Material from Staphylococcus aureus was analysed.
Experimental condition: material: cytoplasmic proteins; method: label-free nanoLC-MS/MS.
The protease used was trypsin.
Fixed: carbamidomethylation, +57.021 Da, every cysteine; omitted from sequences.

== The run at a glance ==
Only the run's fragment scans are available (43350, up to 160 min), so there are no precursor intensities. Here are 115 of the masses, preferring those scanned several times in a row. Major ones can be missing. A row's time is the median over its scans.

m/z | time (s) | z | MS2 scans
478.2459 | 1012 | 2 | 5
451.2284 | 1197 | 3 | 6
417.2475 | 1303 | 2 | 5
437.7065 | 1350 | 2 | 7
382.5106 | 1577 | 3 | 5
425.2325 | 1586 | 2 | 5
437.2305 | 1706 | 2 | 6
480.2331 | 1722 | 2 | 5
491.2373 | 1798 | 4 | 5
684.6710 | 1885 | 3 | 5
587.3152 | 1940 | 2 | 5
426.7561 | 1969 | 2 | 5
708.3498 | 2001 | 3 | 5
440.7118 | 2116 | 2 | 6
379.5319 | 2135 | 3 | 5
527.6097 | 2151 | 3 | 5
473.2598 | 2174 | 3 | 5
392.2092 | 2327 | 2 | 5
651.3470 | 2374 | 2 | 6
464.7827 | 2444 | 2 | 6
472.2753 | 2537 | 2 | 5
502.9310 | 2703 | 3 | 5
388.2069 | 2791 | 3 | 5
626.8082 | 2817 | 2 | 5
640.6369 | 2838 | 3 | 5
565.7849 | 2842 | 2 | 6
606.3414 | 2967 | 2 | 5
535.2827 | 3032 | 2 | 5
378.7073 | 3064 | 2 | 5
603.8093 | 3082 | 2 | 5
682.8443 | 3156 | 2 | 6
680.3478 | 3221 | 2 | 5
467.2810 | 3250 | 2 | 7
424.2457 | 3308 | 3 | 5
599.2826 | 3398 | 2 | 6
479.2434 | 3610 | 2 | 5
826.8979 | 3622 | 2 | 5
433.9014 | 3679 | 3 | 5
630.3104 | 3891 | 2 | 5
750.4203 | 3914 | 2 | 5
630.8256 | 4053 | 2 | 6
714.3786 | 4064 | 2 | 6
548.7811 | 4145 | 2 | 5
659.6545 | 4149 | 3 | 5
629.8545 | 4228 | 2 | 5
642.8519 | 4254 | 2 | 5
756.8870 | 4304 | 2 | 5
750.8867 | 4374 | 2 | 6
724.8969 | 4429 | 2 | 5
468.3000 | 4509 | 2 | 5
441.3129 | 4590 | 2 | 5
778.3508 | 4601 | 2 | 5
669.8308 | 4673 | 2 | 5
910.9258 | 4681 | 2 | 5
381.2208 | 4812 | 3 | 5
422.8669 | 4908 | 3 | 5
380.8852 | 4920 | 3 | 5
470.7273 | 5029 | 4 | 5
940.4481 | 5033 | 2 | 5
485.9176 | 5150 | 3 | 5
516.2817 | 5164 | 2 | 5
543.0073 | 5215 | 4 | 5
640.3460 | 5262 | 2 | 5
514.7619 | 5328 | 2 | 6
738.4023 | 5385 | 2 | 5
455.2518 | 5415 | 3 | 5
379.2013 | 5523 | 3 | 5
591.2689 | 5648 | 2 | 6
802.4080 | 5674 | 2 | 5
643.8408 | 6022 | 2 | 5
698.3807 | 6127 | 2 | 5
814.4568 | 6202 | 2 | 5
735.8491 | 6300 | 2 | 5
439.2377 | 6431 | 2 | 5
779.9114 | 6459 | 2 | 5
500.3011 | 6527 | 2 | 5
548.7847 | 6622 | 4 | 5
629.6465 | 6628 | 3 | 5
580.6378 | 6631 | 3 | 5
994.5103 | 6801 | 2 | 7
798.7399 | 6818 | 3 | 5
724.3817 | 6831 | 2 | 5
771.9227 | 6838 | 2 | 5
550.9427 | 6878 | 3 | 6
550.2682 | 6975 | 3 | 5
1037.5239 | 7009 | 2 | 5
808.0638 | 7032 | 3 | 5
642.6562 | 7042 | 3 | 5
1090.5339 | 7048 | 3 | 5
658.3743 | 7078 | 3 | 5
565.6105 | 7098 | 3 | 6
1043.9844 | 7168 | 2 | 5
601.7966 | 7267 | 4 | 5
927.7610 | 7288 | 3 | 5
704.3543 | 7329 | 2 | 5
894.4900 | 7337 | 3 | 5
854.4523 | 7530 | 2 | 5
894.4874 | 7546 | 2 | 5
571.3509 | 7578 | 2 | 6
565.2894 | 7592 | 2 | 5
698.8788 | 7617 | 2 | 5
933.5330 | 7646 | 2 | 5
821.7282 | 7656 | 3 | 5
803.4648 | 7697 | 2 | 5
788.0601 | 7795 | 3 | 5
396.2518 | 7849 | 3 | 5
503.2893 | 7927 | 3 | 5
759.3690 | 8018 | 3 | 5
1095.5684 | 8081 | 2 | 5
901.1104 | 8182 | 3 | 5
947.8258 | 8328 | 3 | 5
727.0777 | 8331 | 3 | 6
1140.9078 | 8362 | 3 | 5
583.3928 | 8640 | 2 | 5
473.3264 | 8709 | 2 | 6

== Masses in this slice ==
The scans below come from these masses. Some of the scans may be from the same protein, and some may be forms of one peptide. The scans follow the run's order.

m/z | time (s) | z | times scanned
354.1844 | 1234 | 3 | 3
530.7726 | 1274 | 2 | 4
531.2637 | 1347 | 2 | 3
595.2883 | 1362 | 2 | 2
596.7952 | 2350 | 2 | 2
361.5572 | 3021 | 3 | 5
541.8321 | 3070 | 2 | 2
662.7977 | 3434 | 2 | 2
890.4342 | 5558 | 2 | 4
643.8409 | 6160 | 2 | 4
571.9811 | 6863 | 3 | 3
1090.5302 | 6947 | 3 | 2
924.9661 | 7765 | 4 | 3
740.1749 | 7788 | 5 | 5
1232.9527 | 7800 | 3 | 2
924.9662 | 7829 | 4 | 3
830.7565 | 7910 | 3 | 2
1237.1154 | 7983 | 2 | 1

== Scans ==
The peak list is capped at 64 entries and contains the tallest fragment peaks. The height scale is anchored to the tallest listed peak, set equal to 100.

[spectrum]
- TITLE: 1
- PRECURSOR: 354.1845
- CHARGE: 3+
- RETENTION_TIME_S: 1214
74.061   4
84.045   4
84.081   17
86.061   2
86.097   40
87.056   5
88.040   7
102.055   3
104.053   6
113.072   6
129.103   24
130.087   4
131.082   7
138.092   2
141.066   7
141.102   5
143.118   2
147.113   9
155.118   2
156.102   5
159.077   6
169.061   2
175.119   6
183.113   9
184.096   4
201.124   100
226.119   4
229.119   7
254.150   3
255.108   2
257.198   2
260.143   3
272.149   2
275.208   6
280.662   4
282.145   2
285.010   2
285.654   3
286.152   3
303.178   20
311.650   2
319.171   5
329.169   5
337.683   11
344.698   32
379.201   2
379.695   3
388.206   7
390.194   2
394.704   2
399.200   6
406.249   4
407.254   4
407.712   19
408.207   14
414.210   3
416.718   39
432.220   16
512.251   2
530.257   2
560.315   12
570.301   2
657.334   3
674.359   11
Assigned peaks: y1 +R = 175.119 | y2 +Q = 303.178 | y3 +E = 432.220 | y4 +K = 560.315 | y4²⁺ = 280.662 | y5 +N = 674.359 | y5²⁺ = 337.683 | y6²⁺ +T = 388.206 | y7²⁺ +G = 416.718 | b2 +DL = 229.119 | y2-NH3 = 286.152 | y3-H2O = 414.210 | y4-NH3²⁺ = 272.149 | y5-NH3 = 657.334 | y5-NH3²⁺ = 329.169 | y6-H2O²⁺ = 379.201 | y7-H2O²⁺ = 407.712 | y7-NH3²⁺ = 408.207 | a1 = 88.040 | a2 = 201.124 | int(GT-CO) = 131.082 | int(GT-H2O) = 141.066 | int(GT) = 159.077 | immonium T = 74.061 | immonium E-H2O = 84.045 | immonium K-NH3 = 84.081 | immonium L/I = 86.097 | immonium N = 87.056 | immonium E = 102.055
First choice: DLGTNKEQR, confident, 99%

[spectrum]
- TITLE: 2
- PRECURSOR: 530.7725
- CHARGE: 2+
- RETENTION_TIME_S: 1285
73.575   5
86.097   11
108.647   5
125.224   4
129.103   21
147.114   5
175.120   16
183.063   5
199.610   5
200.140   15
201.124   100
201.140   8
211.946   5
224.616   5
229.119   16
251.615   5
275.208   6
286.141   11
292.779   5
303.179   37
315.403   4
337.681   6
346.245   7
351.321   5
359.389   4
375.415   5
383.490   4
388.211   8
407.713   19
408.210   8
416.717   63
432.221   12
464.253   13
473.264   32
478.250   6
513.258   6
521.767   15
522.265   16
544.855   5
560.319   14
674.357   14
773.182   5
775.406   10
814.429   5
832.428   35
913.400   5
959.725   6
Same neutral mass as scan 1, at another charge. Recurring here: that scan's y1, y2, y3, y4, y5, y5²⁺, y6²⁺ and y7²⁺.
Assigned peaks: y1 +R = 175.120 | y2 +Q = 303.179 | y3 +E = 432.221 | y4 +K = 560.319 | y5 +N = 674.357 | y5²⁺ = 337.681 | y6 +T = 775.406 | y6²⁺ = 388.211 | y7 +G = 832.428 | y7²⁺ = 416.717 | y8²⁺ +L = 473.264 | b2 +DL = 229.119 | b3 +G = 286.141 | y7-H2O = 814.429 | y7-H2O²⁺ = 407.713 | y7-NH3²⁺ = 408.210 | y8-H2O²⁺ = 464.253 | a2 = 201.124 | precursor-H2O²⁺ = 521.767 | precursor-NH3²⁺ = 522.265 | immonium L/I = 86.097
First choice: DLGTNKEQR, confident, 99%

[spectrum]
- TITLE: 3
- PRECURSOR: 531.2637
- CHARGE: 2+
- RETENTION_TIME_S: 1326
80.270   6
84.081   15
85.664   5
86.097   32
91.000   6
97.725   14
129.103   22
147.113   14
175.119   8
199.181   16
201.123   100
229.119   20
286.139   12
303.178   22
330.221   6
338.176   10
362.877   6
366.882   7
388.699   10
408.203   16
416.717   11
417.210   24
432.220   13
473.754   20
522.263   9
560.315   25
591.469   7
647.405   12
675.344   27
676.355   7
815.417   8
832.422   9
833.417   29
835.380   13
Against scan 1, the neutral mass is about 0.98 Da heavier. Shared peaks include scan 1's b2, y1, y2, y3 and y4. Moved by the same mass, divided by the ion's charge: scan 1's y5 to 675.344, y5²⁺ to 338.176, y6²⁺ to 388.699, y7²⁺ to 417.210.
Assigned peaks: y1 +R = 175.119 | y2 +Q = 303.178 | y3 +E = 432.220 | y4 +K = 560.315 | y5 +N(+0.98) = 675.344 | y5²⁺ = 338.176 | y6²⁺ +T = 388.699 | y7 +G = 833.417 | y7²⁺ = 417.210 | y8²⁺ +L = 473.754 | b2 +DL = 229.119 | b3 +G = 286.139 | y7-H2O²⁺ = 408.203 | a2 = 201.123 | precursor-H2O²⁺ = 522.263 | immonium K-NH3 = 84.081 | immonium L/I = 86.097
First choice: DLGTN(+0.98)KEQR, confident, 99%

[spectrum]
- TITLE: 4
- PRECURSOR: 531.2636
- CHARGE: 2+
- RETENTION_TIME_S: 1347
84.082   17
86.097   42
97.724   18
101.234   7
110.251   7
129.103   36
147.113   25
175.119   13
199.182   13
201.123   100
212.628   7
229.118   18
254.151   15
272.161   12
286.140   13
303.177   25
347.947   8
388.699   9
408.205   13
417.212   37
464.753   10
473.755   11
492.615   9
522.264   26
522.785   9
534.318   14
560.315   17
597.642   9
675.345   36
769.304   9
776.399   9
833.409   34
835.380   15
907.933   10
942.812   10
Same precursor as scan 3 and at about the same time. Recurring here: scan 3's y1, y2, y4, y5, y6²⁺, y7, y7²⁺ and y8²⁺.
Assigned peaks: y1 +R = 175.119 | y2 +Q = 303.177 | y4 +KE = 560.315 | y5 +N(+0.98) = 675.345 | y6 +T = 776.399 | y6²⁺ = 388.699 | y7 +G = 833.409 | y7²⁺ = 417.212 | y8²⁺ +L = 473.755 | b2 +DL = 229.118 | b3 +G = 286.140 | y7-H2O²⁺ = 408.205 | y8-H2O²⁺ = 464.753 | a2 = 201.123 | precursor-H2O²⁺ = 522.264 | int(LGT-H2O) = 254.151 | int(LGT) = 272.161 | immonium K-NH3 = 84.082 | immonium L/I = 86.097
First choice: DLGTN(+0.98)KEQR, confident, 99%

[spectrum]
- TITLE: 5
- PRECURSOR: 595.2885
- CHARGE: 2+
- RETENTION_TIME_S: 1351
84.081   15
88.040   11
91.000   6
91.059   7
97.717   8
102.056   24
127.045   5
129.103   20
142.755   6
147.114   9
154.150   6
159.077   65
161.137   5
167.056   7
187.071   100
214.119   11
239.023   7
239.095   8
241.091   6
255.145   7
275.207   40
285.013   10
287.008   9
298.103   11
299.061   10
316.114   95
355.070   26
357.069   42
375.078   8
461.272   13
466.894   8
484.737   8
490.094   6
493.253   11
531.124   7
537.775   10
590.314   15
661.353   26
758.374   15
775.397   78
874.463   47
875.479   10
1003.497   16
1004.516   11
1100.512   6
Assigned peaks: y1 +K = 147.114 | y2 +K = 275.207 | y4 +AD = 461.272 | y5 +E = 590.314 | y6 +A = 661.353 | y7 +N = 775.397 | y8 +V = 874.463 | y9 +E = 1003.497 | y10²⁺ +A = 537.775 | b2 +DA = 187.071 | b3 +E = 316.114 | y1-H2O = 129.103 | y7-NH3 = 758.374 | y9-H2O²⁺ = 493.253 | b3-H2O = 298.103 | a1 = 88.040 | a2 = 159.077 | int(VN) = 214.119 | immonium K-NH3 = 84.081 | immonium E = 102.056
First choice: DAEVNAEADKK, confident, 99%

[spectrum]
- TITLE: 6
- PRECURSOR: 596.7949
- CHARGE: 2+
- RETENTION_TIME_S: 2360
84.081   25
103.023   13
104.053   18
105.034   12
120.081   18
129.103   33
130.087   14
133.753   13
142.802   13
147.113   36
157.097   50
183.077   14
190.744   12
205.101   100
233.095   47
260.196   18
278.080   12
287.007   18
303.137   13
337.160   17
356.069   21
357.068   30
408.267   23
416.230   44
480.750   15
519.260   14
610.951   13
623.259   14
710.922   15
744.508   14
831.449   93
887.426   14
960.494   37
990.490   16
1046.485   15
Assigned peaks: y1 +K = 147.113 | y7 = 831.449 | y7²⁺ = 416.230 | y8 +E = 960.494 | y8²⁺ = 480.750 | b2 +TM = 233.095 | y1-H2O = 129.103 | y1-NH3 = 130.087 | a2 = 205.101 | immonium K-NH3 = 84.081 | immonium M = 104.053
First choice: TMEPTRQAMK, fairly confident, 90%

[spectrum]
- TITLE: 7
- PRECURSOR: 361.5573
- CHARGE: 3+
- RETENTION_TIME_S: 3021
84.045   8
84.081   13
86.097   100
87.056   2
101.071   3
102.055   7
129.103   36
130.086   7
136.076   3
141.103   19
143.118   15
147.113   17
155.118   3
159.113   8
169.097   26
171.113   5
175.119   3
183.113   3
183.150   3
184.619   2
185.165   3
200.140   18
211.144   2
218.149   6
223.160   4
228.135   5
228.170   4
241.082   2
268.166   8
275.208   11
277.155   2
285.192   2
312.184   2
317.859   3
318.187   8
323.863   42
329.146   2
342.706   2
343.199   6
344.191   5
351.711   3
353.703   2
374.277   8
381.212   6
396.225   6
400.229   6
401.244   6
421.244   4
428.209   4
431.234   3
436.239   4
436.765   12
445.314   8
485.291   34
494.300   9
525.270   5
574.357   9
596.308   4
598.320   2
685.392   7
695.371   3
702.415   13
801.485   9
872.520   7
Assigned peaks: y1 +K = 147.113 | y2 +K = 275.208 | y3 +V = 374.277 | y4 +A = 445.314 | y4²⁺ = 223.160 | y5 +E = 574.357 | y6 +Q = 702.415 | y6²⁺ = 351.711 | y7 +V = 801.485 | y7²⁺ = 401.244 | y8 +A = 872.520 | y8²⁺ = 436.765 | y9²⁺ +P = 485.291 | y9³⁺ = 323.863 | b2 +IP = 211.144 | y1-H2O = 129.103 | y1-NH3 = 130.086 | y6-NH3 = 685.392 | y6-H2O²⁺ = 342.706 | y6-NH3²⁺ = 343.199 | a2 = 183.150 | int(PA-CO) = 141.103 | int(AV-CO) = 143.118 | int(PA) = 169.097 | int(AV) = 171.113 | int(VQ-CO) = 200.140 | int(VQ) = 228.135 | int(VK) = 228.170 | int(PAV) = 268.166 | int(QEA) = 329.146 | int(PAVQ) = 396.225 | int(PAVQE) = 525.270 | int(PAVQEA) = 596.308 | immonium E-H2O = 84.045 | immonium K-NH3 = 84.081 | immonium L/I = 86.097 | immonium Q = 101.071 | immonium E = 102.055
First choice: IPAVQEAVKK, confident, 99%

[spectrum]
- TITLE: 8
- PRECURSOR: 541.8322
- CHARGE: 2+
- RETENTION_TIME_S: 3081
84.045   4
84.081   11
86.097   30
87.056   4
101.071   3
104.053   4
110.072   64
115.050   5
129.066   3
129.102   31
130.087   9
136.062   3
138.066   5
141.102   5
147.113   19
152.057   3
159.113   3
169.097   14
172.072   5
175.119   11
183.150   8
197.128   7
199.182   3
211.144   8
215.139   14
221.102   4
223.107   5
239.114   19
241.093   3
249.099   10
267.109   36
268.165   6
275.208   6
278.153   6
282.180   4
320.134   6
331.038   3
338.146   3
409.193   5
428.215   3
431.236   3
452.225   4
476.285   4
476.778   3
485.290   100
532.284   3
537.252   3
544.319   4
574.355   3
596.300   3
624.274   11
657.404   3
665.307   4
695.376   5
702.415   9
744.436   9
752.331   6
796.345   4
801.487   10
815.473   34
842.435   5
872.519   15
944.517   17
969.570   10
The same neutral mass as scan 7, at another charge. The peaks in common include that scan's b2, y1, y2, y5, y6, y7, y8 and y9²⁺.
Assigned peaks: y1 +K = 147.113 | y2 +K = 275.208 | y5 +EAV = 574.355 | y6 +Q = 702.415 | y7 +V = 801.487 | y8 +A = 872.519 | y9 +P = 969.570 | y9²⁺ = 485.290 | b2 +IP = 211.144 | b3 +A = 282.180 | y1-H2O = 129.102 | y1-NH3 = 130.087 | y9-H2O²⁺ = 476.285 | y9-NH3²⁺ = 476.778 | a2 = 183.150 | int(PAV) = 268.165 | int(AVQE) = 428.215 | int(PAVQEA) = 596.300 | immonium E-H2O = 84.045 | immonium K-NH3 = 84.081 | immonium L/I = 86.097 | immonium Q = 101.071
First choice: IPAVQEAVKK, confident, 99%
Likely interfering peptide: HEASIIQQR, 2+, precursor 541.29. Ions: y1 = 175.119 | b2 = 267.109 | b3 = 338.146 | y3 = 431.236 | y4 = 544.319 | y5 = 657.404 | y6 = 744.436 | y7 = 815.473 | y8 = 944.517

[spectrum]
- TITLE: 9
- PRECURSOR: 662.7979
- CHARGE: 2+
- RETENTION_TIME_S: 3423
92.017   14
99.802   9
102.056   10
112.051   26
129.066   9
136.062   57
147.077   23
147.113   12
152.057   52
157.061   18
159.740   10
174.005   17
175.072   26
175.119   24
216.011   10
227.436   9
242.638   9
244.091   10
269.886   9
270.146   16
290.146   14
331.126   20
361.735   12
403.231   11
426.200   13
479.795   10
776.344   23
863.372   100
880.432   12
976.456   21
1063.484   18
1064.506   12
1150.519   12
Assigned peaks: y1 +R = 175.119 | y2 +D = 290.146 | y3 +I = 403.231 | y6 +DEE = 776.344 | y7 +S = 863.372 | y8 +L = 976.456 | y9 +S = 1063.484 | y10 +S = 1150.519 | b2 +SS = 175.072 | b2-H2O = 157.061 | b3-H2O = 244.091 | b4-H2O = 331.126 | a2 = 147.077 | immonium E = 102.056
First choice: SSSSLSDEEIDR, confident, 99%

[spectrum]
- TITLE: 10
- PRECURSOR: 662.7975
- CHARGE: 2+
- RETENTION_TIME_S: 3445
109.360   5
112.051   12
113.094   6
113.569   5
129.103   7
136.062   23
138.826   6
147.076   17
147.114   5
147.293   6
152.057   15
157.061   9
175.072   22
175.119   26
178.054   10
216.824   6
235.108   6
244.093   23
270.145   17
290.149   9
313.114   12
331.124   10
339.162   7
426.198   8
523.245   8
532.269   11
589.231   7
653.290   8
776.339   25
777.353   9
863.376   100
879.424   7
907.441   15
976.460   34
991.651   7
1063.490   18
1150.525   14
The same precursor as scan 9 and at about the same time. Recurring here: scan 9's b2, y1, y2, y6, y7, y8, y9 and y10.
Assigned peaks: y1 +R = 175.119 | y2 +D = 290.149 | y4 +EI = 532.269 | y6 +DE = 776.339 | y7 +S = 863.376 | y8 +L = 976.460 | y9 +S = 1063.490 | y10 +S = 1150.525 | b2 +SS = 175.072 | y9-H2O²⁺ = 523.245 | b2-H2O = 157.061 | b3-H2O = 244.093 | b4-H2O = 331.124 | a2 = 147.076
First choice: SSSSLSDEEIDR, confident, 99%

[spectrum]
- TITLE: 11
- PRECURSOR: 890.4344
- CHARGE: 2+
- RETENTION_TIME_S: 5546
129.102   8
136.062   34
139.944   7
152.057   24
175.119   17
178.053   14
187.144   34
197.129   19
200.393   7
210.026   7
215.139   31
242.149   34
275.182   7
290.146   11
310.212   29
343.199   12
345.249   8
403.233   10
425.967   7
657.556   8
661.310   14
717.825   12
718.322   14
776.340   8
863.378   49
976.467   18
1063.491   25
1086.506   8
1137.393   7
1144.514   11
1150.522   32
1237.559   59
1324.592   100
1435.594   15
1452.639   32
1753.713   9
Against scan 9, the neutral mass is about 455.27 Da heavier. The peaks in common include that scan's y1, y2, y3, y6, y7, y8, y9 and y10.
Assigned peaks: y1 +R = 175.119 | y2 +D = 290.146 | y3 +I = 403.233 | y5 +EE = 661.310 | y6 +D = 776.340 | y7 +S = 863.378 | y8 +L = 976.467 | y9 +S = 1063.491 | y10 +S = 1150.522 | y11 +S = 1237.559 | y12 +S = 1324.592 | y13 +Q = 1452.639 | b2 +IT = 215.139 | y13-NH3 = 1435.594 | y13-H2O²⁺ = 717.825 | y13-NH3²⁺ = 718.322 | b2-H2O = 197.129 | b3-H2O = 310.212 | a2 = 187.144 | int(IQ) = 242.149 | int(TIQ) = 343.199
First choice: ITIQSSSSLSDEEIDR, confident, 99%

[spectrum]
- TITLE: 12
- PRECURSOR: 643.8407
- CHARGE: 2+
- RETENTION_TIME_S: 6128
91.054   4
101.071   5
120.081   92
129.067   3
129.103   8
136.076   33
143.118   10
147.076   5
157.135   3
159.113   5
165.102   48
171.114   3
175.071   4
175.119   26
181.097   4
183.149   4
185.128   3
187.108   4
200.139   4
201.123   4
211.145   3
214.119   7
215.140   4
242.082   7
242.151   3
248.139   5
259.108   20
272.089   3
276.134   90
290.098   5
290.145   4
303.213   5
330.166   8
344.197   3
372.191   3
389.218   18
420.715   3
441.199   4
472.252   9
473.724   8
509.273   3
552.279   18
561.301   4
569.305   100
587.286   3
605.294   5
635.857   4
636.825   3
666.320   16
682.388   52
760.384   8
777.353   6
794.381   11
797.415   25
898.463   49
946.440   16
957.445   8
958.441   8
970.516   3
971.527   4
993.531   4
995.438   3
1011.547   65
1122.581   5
Assigned peaks: y1 +R = 175.119 | y4 +PAE = 472.252 | y5 +P = 569.305 | y6 +I = 682.388 | y7 +D = 797.415 | y8 +T = 898.463 | y9 +L = 1011.547 | b2 +FQ = 276.134 | b3 +L = 389.218 | b5 +TD = 605.294 | y5-NH3 = 552.279 | y9-H2O = 993.531 | y10-NH3 = 1122.581 | y10-H2O²⁺ = 561.301 | b2-NH3 = 259.108 | b3-NH3 = 372.191 | b5-H2O = 587.286 | a2 = 248.139 | int(IP-CO) = 183.149 | int(IP) = 211.145 | int(LT) = 215.140 | int(QL) = 242.151 | int(LTD) = 330.166 | immonium Q = 101.071 | immonium F = 120.081
First choice: FQLTDIPPAER, confident, 99%
Likely interfering peptide: SSDLKQTPLYQNYVDR, 3+, precursor 642.99. Ions: b2 = 175.071 | b3 = 290.098 | y2 = 290.145 | y5 = 666.320 | b7 = 760.384 | y6 = 794.381 | y7 = 957.445 | b9 = 970.516

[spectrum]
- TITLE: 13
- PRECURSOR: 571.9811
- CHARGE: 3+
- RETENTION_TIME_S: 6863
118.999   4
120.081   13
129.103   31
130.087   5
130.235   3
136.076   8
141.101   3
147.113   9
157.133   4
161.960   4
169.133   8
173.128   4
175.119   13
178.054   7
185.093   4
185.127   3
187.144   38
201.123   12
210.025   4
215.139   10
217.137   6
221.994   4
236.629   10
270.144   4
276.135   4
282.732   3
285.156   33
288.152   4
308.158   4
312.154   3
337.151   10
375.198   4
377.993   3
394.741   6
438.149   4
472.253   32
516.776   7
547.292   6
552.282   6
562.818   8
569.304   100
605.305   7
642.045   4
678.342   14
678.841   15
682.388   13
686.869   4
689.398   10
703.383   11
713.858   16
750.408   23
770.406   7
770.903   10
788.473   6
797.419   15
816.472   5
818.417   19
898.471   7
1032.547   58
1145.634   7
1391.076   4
Compared with scan 12, this peptide measures about 427.25 Da heavier. Shared peaks include that scan's y1, y4, y5, y6, y7 and y8. Moved by the same mass: that scan's b2 to 703.383 (b6 here), b3 to 816.472 (b7 here), b5 to 1032.547 (b9 here).
Assigned peaks: y1 +R = 175.119 | y3 +AE = 375.198 | y4 +P = 472.253 | y4²⁺ = 236.629 | y5 +P = 569.304 | y5²⁺ = 285.156 | y6 +I = 682.388 | y7 +D = 797.419 | y8 +T = 898.471 | y13²⁺ = 750.408 | b2 +TL = 215.139 | b6 = 703.383 | b7 +L = 816.472 | b9 +TD = 1032.547 | b9²⁺ = 516.776 | b10 +I = 1145.634 | b14²⁺ = 770.406 | y5-NH3 = 552.282 | a2 = 187.144 | a7 = 788.473 | int(FQ) = 276.135 | immonium F = 120.081 | b14²⁺ isotope = 770.903
First choice: TLGRFQLTDIPPAER, confident, 99%

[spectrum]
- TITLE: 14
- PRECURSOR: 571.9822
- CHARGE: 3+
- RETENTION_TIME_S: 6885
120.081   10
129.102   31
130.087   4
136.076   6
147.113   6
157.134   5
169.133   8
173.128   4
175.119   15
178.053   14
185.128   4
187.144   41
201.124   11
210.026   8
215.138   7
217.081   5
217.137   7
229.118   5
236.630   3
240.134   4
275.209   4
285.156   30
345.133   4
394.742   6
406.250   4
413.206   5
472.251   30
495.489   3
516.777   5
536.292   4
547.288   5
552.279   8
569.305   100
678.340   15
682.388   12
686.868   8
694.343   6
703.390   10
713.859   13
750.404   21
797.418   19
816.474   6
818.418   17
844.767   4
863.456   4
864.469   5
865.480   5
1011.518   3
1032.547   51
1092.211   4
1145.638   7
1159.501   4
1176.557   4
The same precursor as scan 13 and at about the same time. The peaks in common include scan 13's y1, y4, y4²⁺, y5, y5²⁺, y6, y7 and y13²⁺.
Assigned peaks: y1 +R = 175.119 | y4 +PAE = 472.251 | y4²⁺ = 236.630 | y5 +P = 569.305 | y5²⁺ = 285.156 | y6 +I = 682.388 | y7 +D = 797.418 | y13²⁺ = 750.404 | b2 +TL = 215.138 | b6 = 703.390 | b7 +L = 816.474 | b9 +TD = 1032.547 | b9²⁺ = 516.777 | b10 +I = 1145.638 | y5-NH3 = 552.279 | a2 = 187.144 | int(DI-CO) = 201.124 | int(TD) = 217.081 | int(DI) = 229.118 | immonium F = 120.081
First choice: TLGRFQLTDIPPAER, confident, 99%

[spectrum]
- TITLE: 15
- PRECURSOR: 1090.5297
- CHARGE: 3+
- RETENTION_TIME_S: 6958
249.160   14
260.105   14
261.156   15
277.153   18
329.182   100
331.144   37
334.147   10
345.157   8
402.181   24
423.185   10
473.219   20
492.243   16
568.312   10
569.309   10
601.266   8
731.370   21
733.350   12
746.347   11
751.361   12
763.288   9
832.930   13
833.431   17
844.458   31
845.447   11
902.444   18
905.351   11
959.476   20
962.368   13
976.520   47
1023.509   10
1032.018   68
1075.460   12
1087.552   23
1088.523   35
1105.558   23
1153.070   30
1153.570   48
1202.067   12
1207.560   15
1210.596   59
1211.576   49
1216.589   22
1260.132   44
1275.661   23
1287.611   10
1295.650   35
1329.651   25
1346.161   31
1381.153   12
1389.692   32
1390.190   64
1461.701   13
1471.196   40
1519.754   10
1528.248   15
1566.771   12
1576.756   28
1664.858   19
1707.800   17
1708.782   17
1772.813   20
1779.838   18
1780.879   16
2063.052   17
Assigned peaks: y2 +NK = 261.156 | y7 = 746.347 | y8 +R = 902.444 | y10 +GE = 1088.523 | y11 +Q = 1216.589 | y12 +L = 1329.651 | y15 +VHV = 1664.858 | y15²⁺ = 832.930 | y19 = 2063.052 | y19²⁺ = 1032.018 | y21²⁺ +NQ = 1153.070 | y22²⁺ +D = 1210.596 | y23²⁺ +V = 1260.132 | y24²⁺ +A = 1295.650 | y25²⁺ +T = 1346.161 | y26²⁺ +S = 1389.692 | y27²⁺ +Y = 1471.196 | b3 +SQI = 329.182 | b4 +Y = 492.243 | b7 +STA = 751.361 | b11 = 1207.560 | y19-NH3²⁺ = 1023.509 | y20-NH3²⁺ = 1087.552 | y22-NH3²⁺ = 1202.067 | y26-NH3²⁺ = 1381.153 | b7-H2O = 733.350 | int(IY-CO) = 249.160 | int(IY) = 277.153 | int(YSTA) = 423.185 | y15²⁺ isotope = 833.431 | y21²⁺ isotope = 1153.570 | y26²⁺ isotope = 1390.190
First choice: SQIYSTAVDNQPSVDVHVLQGERPMAADNK, confident, 99%

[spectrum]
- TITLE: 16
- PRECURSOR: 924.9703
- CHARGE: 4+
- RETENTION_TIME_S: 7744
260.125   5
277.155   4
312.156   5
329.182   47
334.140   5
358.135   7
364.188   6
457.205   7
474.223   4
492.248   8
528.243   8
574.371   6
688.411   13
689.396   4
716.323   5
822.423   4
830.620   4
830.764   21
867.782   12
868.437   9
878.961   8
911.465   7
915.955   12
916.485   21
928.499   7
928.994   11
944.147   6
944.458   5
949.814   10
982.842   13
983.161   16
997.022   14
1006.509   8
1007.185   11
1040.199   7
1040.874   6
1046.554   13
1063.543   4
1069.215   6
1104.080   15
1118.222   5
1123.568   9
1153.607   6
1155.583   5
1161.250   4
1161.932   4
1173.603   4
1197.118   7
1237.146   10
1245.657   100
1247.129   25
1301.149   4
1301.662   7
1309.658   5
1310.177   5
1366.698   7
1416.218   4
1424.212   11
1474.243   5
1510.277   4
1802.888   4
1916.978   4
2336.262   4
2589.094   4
Against scan 15, this peptide measures about 427.28 Da heavier. Shared peaks include scan 15's b3 and b4. Shifted by that mass, divided by the ion's charge: scan 15's y15²⁺ to 1046.554 (y19²⁺ here), y19²⁺ to 1245.657 (y23²⁺ here), y21²⁺ to 1366.698 (y25²⁺ here), y22²⁺ to 1424.212 (y26²⁺ here).
Assigned peaks: y5 = 574.371 | y6 +N = 688.411 | y11 = 1173.603 | y15²⁺ = 822.423 | y16²⁺ +L = 878.961 | y17²⁺ +V = 928.499 | y18²⁺ +H = 997.022 | y19²⁺ +V = 1046.554 | y20²⁺ +D = 1104.080 | y21²⁺ +V = 1153.607 | y22²⁺ +S = 1197.118 | y23²⁺ +P = 1245.657 | y23³⁺ = 830.764 | y24²⁺ +Q = 1309.658 | y25²⁺ +N = 1366.698 | y25³⁺ = 911.465 | y26²⁺ +D = 1424.212 | y26³⁺ = 949.814 | y27³⁺ +V = 982.842 | y28³⁺ +A = 1006.509 | y29³⁺ +T = 1040.199 | y30³⁺ +S = 1069.215 | y31³⁺ +Y = 1123.568 | y32³⁺ +I = 1161.250 | b3 +SQI = 329.182 | b4 +Y = 492.248 | b31³⁺ = 1118.222 | y11-H2O = 1155.583 | y23-NH3²⁺ = 1237.146 | y24-NH3²⁺ = 1301.149 | b3-NH3 = 312.156 | int(STA) = 260.125 | int(IY) = 277.155 | int(DNQ) = 358.135 | int(IYS) = 364.188 | int(VDNQ) = 457.205 | y17²⁺ isotope = 928.994
First choice: SQIYSTAVDNQPSVDVHVLQGERPMAADNKTLGR, confident, 99%

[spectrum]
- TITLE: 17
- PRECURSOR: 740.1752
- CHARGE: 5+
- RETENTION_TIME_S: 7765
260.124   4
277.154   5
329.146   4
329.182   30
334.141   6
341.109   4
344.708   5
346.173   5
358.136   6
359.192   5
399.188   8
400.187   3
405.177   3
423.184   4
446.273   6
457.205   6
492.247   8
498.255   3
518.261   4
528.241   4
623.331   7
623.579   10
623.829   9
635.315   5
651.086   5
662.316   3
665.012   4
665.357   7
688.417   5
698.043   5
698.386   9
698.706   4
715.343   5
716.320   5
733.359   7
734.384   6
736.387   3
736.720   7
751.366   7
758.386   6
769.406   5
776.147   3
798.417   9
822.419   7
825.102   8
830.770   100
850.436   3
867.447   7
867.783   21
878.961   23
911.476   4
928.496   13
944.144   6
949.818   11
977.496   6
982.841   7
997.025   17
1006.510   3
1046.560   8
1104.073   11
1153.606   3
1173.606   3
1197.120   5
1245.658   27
The same neutral mass as scan 16, in a different charge state and at about the same time. Shared peaks include that scan's y21²⁺, y22²⁺, y23²⁺, y23³⁺, y25³⁺, y26³⁺, y27³⁺ and y28³⁺.
Assigned peaks: y4 = 446.273 | y6 +NK = 688.417 | y6²⁺ = 344.708 | y11 = 1173.606 | y12²⁺ +R = 665.357 | y14²⁺ +GE = 758.386 | y15²⁺ +Q = 822.419 | y16²⁺ +L = 878.961 | y17²⁺ +V = 928.496 | y18²⁺ +H = 997.025 | y18³⁺ = 665.012 | y19²⁺ +V = 1046.560 | y19³⁺ = 698.043 | y20²⁺ +D = 1104.073 | y20³⁺ = 736.387 | y21²⁺ +V = 1153.606 | y21³⁺ = 769.406 | y22²⁺ +S = 1197.120 | y22³⁺ = 798.417 | y23²⁺ +P = 1245.658 | y23³⁺ = 830.770 | y25³⁺ +NQ = 911.476 | y26³⁺ +D = 949.818 | y27³⁺ +V = 982.841 | y28³⁺ +A = 1006.510 | b3 +SQI = 329.182 | b4 +Y = 492.247 | b7 +STA = 751.366 | b8 +V = 850.436 | b6-H2O = 662.316 | b7-H2O = 733.359 | int(STA) = 260.124 | int(IY) = 277.154 | int(VDN) = 329.146 | int(DNQ) = 358.136 | int(STAV) = 359.192 | int(PSVD) = 399.188 | int(VDNQ) = 457.205 | int(PSVDV) = 498.255 | int(PSVDVH) = 635.315 | y20³⁺ isotope = 736.720
First choice: SQIYSTAVDNQPSVDVHVLQGERPMAADNKTLGR, confident, 99%

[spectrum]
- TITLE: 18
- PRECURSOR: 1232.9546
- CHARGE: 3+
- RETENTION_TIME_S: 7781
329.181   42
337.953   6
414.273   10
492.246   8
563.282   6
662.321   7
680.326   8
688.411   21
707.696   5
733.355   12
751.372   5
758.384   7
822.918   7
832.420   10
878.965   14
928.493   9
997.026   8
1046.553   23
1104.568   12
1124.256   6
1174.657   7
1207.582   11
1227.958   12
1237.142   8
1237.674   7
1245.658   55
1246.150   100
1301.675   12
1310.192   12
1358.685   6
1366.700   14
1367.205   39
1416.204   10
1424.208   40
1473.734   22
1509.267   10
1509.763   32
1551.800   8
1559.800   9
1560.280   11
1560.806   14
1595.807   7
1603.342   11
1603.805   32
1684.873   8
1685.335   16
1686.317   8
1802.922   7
The same neutral mass as scan 17, at another charge and at about the same time. Recurring here: scan 17's b7, y6, y14²⁺, y16²⁺, y17²⁺, y18²⁺, y19²⁺ and y23²⁺.
Assigned peaks: y6 = 688.411 | y14²⁺ = 758.384 | y16²⁺ +LQ = 878.965 | y17²⁺ +V = 928.493 | y18²⁺ +H = 997.026 | y19²⁺ +V = 1046.553 | y23²⁺ = 1245.658 | y25²⁺ +NQ = 1366.700 | y26²⁺ +D = 1424.208 | y27²⁺ +V = 1473.734 | y28²⁺ +A = 1509.267 | y29²⁺ +T = 1559.800 | b3 +SQI = 329.181 | b4 +Y = 492.246 | b6 +ST = 680.326 | b7 +A = 751.372 | b11 = 1207.582 | y23-NH3²⁺ = 1237.142 | b6-H2O = 662.321 | b7-H2O = 733.355 | b8-H2O = 832.420 | y23²⁺ isotope = 1246.150 | y25²⁺ isotope = 1367.205 | y28²⁺ isotope = 1509.763
First choice: SQIYSTAVDNQPSVDVHVLQGERPMAADNKTLGR, fairly confident, 90%

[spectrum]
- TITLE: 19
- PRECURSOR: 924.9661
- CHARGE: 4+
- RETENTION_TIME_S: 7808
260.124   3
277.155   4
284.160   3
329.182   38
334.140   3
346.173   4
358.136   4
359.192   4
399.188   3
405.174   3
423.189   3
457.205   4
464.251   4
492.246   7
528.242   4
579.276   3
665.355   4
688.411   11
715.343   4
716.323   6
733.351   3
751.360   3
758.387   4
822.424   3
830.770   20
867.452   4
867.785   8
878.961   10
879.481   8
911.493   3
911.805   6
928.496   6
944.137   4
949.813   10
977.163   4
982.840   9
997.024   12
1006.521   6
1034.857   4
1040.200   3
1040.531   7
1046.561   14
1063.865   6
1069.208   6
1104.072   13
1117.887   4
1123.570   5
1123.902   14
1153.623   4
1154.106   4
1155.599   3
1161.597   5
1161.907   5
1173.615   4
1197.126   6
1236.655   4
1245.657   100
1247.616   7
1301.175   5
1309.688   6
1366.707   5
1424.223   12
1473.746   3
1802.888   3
The same neutral mass as scan 17, in a different charge state. Shared peaks include scan 17's y20²⁺, y21²⁺, y22²⁺, y23²⁺, y23³⁺, y26³⁺, y27³⁺ and y28³⁺.
Assigned peaks: y6 = 688.411 | y11 = 1173.615 | y12²⁺ +R = 665.355 | y14²⁺ +GE = 758.387 | y15²⁺ +Q = 822.424 | y16²⁺ +L = 878.961 | y17²⁺ +V = 928.496 | y18²⁺ +H = 997.024 | y19²⁺ +V = 1046.561 | y20²⁺ +D = 1104.072 | y21²⁺ +V = 1153.623 | y22²⁺ +S = 1197.126 | y23²⁺ +P = 1245.657 | y23³⁺ = 830.770 | y24²⁺ +Q = 1309.688 | y25²⁺ +N = 1366.707 | y26²⁺ +D = 1424.223 | y26³⁺ = 949.813 | y27²⁺ +V = 1473.746 | y27³⁺ = 982.840 | y28³⁺ +A = 1006.521 | y29³⁺ +T = 1040.200 | y30³⁺ +S = 1069.208 | y31³⁺ +Y = 1123.570 | b3 +SQI = 329.182 | b4 +Y = 492.246 | b5 +S = 579.276 | b7 +TA = 751.360 | y9-H2O²⁺ = 464.251 | y11-H2O = 1155.599 | y23-H2O²⁺ = 1236.655 | y24-NH3²⁺ = 1301.175 | b7-H2O = 733.351 | int(STA) = 260.124 | int(IY) = 277.155 | int(PSV) = 284.160 | int(DNQ) = 358.136 | int(STAV) = 359.192 | int(PSVD) = 399.188 | int(YSTA) = 423.189 | int(VDNQ) = 457.205 | y29³⁺ isotope = 1040.531 | y31³⁺ isotope = 1123.902
First choice: SQIYSTAVDNQPSVDVHVLQGERPMAADNKTLGR, confident, 99%

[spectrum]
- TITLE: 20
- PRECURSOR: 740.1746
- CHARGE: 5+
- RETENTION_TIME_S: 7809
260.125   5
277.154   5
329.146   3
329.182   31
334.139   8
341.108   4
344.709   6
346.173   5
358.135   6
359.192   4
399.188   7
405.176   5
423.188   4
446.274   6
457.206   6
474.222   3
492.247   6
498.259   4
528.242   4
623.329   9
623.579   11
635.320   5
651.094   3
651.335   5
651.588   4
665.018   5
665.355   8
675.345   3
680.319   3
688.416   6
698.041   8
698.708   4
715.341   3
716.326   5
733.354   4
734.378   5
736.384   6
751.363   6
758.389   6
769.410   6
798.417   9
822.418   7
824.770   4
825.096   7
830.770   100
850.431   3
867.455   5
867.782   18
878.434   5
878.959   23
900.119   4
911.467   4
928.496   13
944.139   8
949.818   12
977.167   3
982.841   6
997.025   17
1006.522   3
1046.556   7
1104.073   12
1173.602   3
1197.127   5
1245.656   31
The same neutral mass as scan 19, at another charge and at about the same time. Recurring here: scan 19's y19²⁺, y20²⁺, y22²⁺, y23²⁺, y23³⁺, y26³⁺, y27³⁺ and y28³⁺.
Assigned peaks: y4 = 446.274 | y6 +NK = 688.416 | y6²⁺ = 344.709 | y11 = 1173.602 | y12²⁺ +R = 665.355 | y14²⁺ +GE = 758.389 | y15²⁺ +Q = 822.418 | y16²⁺ +L = 878.959 | y17²⁺ +V = 928.496 | y18²⁺ +H = 997.025 | y18³⁺ = 665.018 | y19²⁺ +V = 1046.556 | y19³⁺ = 698.041 | y20²⁺ +D = 1104.073 | y20³⁺ = 736.384 | y21³⁺ +V = 769.410 | y22²⁺ +S = 1197.127 | y22³⁺ = 798.417 | y23²⁺ +P = 1245.656 | y23³⁺ = 830.770 | y25³⁺ +NQ = 911.467 | y26³⁺ +D = 949.818 | y27³⁺ +V = 982.841 | y28³⁺ +A = 1006.522 | b3 +SQI = 329.182 | b4 +Y = 492.247 | b6 +ST = 680.319 | b7 +A = 751.363 | b8 +V = 850.431 | b7-H2O = 733.354 | int(STA) = 260.125 | int(IY) = 277.154 | int(VDN) = 329.146 | int(DNQ) = 358.135 | int(STAV) = 359.192 | int(PSVD) = 399.188 | int(YSTA) = 423.188 | int(VDNQ) = 457.206 | int(PSVDV) = 498.259
First choice: SQIYSTAVDNQPSVDVHVLQGERPMAADNKTLGR, confident, 99%

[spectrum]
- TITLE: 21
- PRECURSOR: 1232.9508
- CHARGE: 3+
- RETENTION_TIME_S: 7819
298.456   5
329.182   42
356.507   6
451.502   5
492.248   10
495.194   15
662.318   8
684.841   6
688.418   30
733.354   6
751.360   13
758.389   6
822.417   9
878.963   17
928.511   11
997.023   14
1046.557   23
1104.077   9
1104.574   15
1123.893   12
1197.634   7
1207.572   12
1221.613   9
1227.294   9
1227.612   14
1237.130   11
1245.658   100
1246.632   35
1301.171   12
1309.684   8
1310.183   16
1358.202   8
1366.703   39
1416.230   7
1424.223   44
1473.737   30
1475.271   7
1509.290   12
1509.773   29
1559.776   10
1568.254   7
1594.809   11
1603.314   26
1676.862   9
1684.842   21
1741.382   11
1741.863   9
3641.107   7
Same neutral mass as scan 19, at another charge and at about the same time. Shared peaks include that scan's y18²⁺, y19²⁺, y20²⁺, y23²⁺, y24²⁺, y25²⁺, y26²⁺ and y27²⁺.
Assigned peaks: y6 = 688.418 | y14²⁺ = 758.389 | y15²⁺ +Q = 822.417 | y16²⁺ +L = 878.963 | y17²⁺ +V = 928.511 | y18²⁺ +H = 997.023 | y19²⁺ +V = 1046.557 | y20²⁺ +D = 1104.077 | y23²⁺ +PSV = 1245.658 | y24²⁺ +Q = 1309.684 | y25²⁺ +N = 1366.703 | y26²⁺ +D = 1424.223 | y27²⁺ +V = 1473.737 | y28²⁺ +A = 1509.290 | y29²⁺ +T = 1559.776 | y30²⁺ +S = 1603.314 | y31²⁺ +Y = 1684.842 | y32²⁺ +I = 1741.382 | b3 +SQI = 329.182 | b4 +Y = 492.248 | b7 +STA = 751.360 | b11 = 1207.572 | y23-NH3²⁺ = 1237.130 | y24-NH3²⁺ = 1301.171 | y25-NH3²⁺ = 1358.202 | y30-NH3²⁺ = 1594.809 | b6-H2O = 662.318 | b7-H2O = 733.354 | precursor-NH3³⁺ = 1227.294 | y20²⁺ isotope = 1104.574 | y24²⁺ isotope = 1310.183
First choice: SQIYSTAVDNQPSVDVHVLQGERPMAADNKTLGR, confident, 99%

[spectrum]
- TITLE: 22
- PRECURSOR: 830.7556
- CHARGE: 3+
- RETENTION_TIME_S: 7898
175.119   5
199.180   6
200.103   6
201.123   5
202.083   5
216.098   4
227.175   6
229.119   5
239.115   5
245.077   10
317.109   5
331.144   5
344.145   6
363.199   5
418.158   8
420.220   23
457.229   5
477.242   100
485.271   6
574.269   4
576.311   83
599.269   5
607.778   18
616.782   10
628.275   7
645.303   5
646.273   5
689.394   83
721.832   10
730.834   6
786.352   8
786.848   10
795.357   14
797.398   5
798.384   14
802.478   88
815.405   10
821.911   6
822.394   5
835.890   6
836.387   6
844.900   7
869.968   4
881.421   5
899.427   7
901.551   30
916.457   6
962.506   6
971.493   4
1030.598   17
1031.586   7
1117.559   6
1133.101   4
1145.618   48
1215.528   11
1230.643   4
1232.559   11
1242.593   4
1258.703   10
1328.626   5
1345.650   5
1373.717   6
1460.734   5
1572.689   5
Assigned peaks: y1 +R = 175.119 | y3 +ST = 363.199 | y4 +G = 420.220 | y5 +G = 477.242 | y6 +V = 576.311 | y7 +L = 689.394 | y8 +I = 802.478 | y9 +V = 901.551 | y10 +E = 1030.598 | y11 +D = 1145.618 | y12 +I = 1258.703 | y13 +D = 1373.717 | b2 +QA = 200.103 | b3 +M = 331.144 | b5 +KD = 574.269 | b6 +A = 645.303 | b8 +GL = 815.405 | b9 +T = 916.457 | b12 +NSD = 1232.559 | b12²⁺ = 616.782 | b13 +I = 1345.650 | b14²⁺ +D = 730.834 | b15²⁺ +E = 795.357 | b16²⁺ +V = 844.900 | b6-NH3 = 628.275 | b8-H2O = 797.398 | b8-NH3 = 798.384 | b9-NH3 = 899.427 | b12-NH3 = 1215.528 | b12-H2O²⁺ = 607.778 | b13-NH3 = 1328.626 | b14-H2O²⁺ = 721.832 | b15-NH3 = 1572.689 | b15-H2O²⁺ = 786.352 | b15-NH3²⁺ = 786.848 | b16-H2O²⁺ = 835.890 | b16-NH3²⁺ = 836.387 | int(IL-CO) = 199.180 | int(DI-CO) = 201.123 | int(NS) = 202.083 | int(TN) = 216.098 | int(IL) = 227.175 | int(DI) = 229.119 | int(DE) = 245.077 | int(NSD) = 317.109 | int(DID) = 344.145 | int(TNSD) = 418.158 | int(IDEV) = 457.229
First choice: QAMKDAGLTNSDIDEVILVGGSTR, confident, 99%

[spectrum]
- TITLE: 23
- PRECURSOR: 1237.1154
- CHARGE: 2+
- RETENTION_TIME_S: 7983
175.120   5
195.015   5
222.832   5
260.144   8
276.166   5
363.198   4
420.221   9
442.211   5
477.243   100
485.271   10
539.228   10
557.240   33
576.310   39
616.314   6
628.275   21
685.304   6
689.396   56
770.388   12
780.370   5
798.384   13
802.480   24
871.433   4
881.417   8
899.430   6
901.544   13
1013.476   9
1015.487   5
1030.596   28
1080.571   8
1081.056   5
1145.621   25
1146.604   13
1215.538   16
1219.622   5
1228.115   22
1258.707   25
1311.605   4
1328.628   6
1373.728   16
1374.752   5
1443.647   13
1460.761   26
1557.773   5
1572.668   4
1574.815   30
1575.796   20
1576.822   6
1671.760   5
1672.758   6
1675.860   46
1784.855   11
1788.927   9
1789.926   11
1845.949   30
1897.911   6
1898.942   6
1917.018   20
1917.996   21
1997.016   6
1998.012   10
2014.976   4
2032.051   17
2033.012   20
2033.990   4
Compared with scan 22, the neutral mass is about 17.03 Da lighter. Recurring here: that scan's y6, y7, y8, y9, y10, y11, y12 and y13. Shifted by that mass: scan 22's b5 to 557.240, b6 to 628.275, b8 to 798.384, b9 to 899.430, b12 to 1215.538.
Assigned peaks: y1 +R = 175.120 | y2 +T = 276.166 | y3 +S = 363.198 | y4 +G = 420.221 | y5 +G = 477.243 | y6 +V = 576.310 | y7 +L = 689.396 | y8 +I = 802.480 | y9 +V = 901.544 | y10 +E = 1030.596 | y11 +D = 1145.621 | y12 +I = 1258.707 | y13 +D = 1373.728 | y14 +S = 1460.761 | y15 +N = 1574.815 | y16 +T = 1675.860 | y17 +L = 1788.927 | y18 +G = 1845.949 | y19 +A = 1917.018 | y20 +D = 2032.051 | y21²⁺ +K = 1080.571 | b4 = 442.211 | b5 +D = 557.240 | b6 +A = 628.275 | b7 +G = 685.304 | b8 +L = 798.384 | b9 +T = 899.430 | b10 +N = 1013.476 | b12 +SD = 1215.538 | b13 +I = 1328.628 | b14 +D = 1443.647 | b15 +E = 1572.668 | b16 +V = 1671.760 | b17 +I = 1784.855 | b18 +L = 1897.911 | b19 +V = 1997.016 | y15-NH3 = 1557.773 | y20-NH3 = 2014.976 | b5-H2O = 539.228 | b8-H2O = 780.370 | b9-H2O = 881.417 | b13-NH3 = 1311.605 | a8 = 770.388 | a9 = 871.433 | precursor-H2O²⁺ = 1228.115 | int(MK) = 260.144 | b16 isotope = 1672.758 | y17 isotope = 1789.926 | b19 isotope = 1998.012
First choice: (-17.03)-QAMKDAGLTNSDIDEVILVGGSTR, confident, 99%

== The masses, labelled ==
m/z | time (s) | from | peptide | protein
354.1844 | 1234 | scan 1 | DLGTNKEQR | dnaK
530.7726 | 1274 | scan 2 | DLGTNKEQR | dnaK
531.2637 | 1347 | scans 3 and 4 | DLGTN(+0.98)KEQR | dnaK
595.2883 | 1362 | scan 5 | DAEVNAEADKK | dnaK
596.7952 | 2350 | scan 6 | TMEPTRQAMK | dnaK
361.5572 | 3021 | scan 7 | IPAVQEAVKK | dnaK
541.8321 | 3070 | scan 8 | IPAVQEAVKK | dnaK
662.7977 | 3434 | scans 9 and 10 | SSSSLSDEEIDR | dnaK
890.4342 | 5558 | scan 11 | ITIQSSSSLSDEEIDR | dnaK
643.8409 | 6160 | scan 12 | FQLTDIPPAER | dnaK
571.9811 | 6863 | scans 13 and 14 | TLGRFQLTDIPPAER | dnaK
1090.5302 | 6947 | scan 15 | SQIYSTAVDNQPSVDVHVLQGERPMAADNK | dnaK
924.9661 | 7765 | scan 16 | SQIYSTAVDNQPSVDVHVLQGERPMAADNKTLGR | dnaK
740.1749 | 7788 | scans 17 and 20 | SQIYSTAVDNQPSVDVHVLQGERPMAADNKTLGR | dnaK
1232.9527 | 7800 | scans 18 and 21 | SQIYSTAVDNQPSVDVHVLQGERPMAADNKTLGR | dnaK
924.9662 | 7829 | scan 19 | SQIYSTAVDNQPSVDVHVLQGERPMAADNKTLGR | dnaK
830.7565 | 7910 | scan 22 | QAMKDAGLTNSDIDEVILVGGSTR | dnaK
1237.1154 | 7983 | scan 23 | (-17.03)-QAMKDAGLTNSDIDEVILVGGSTR | dnaK

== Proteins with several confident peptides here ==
- Scans 1, 2, 3, 4, 5, 6, 7, 8, 9, 10, 11, 12, 13, 14, 15, 16, 17, 18, 19, 20, 21, 22 and 23: 11 peptides of Chaperone protein DnaK (dnaK, P64407). These scans cover residues 286-325, 393-437, 460-484 and 488-498 of its 610 residues.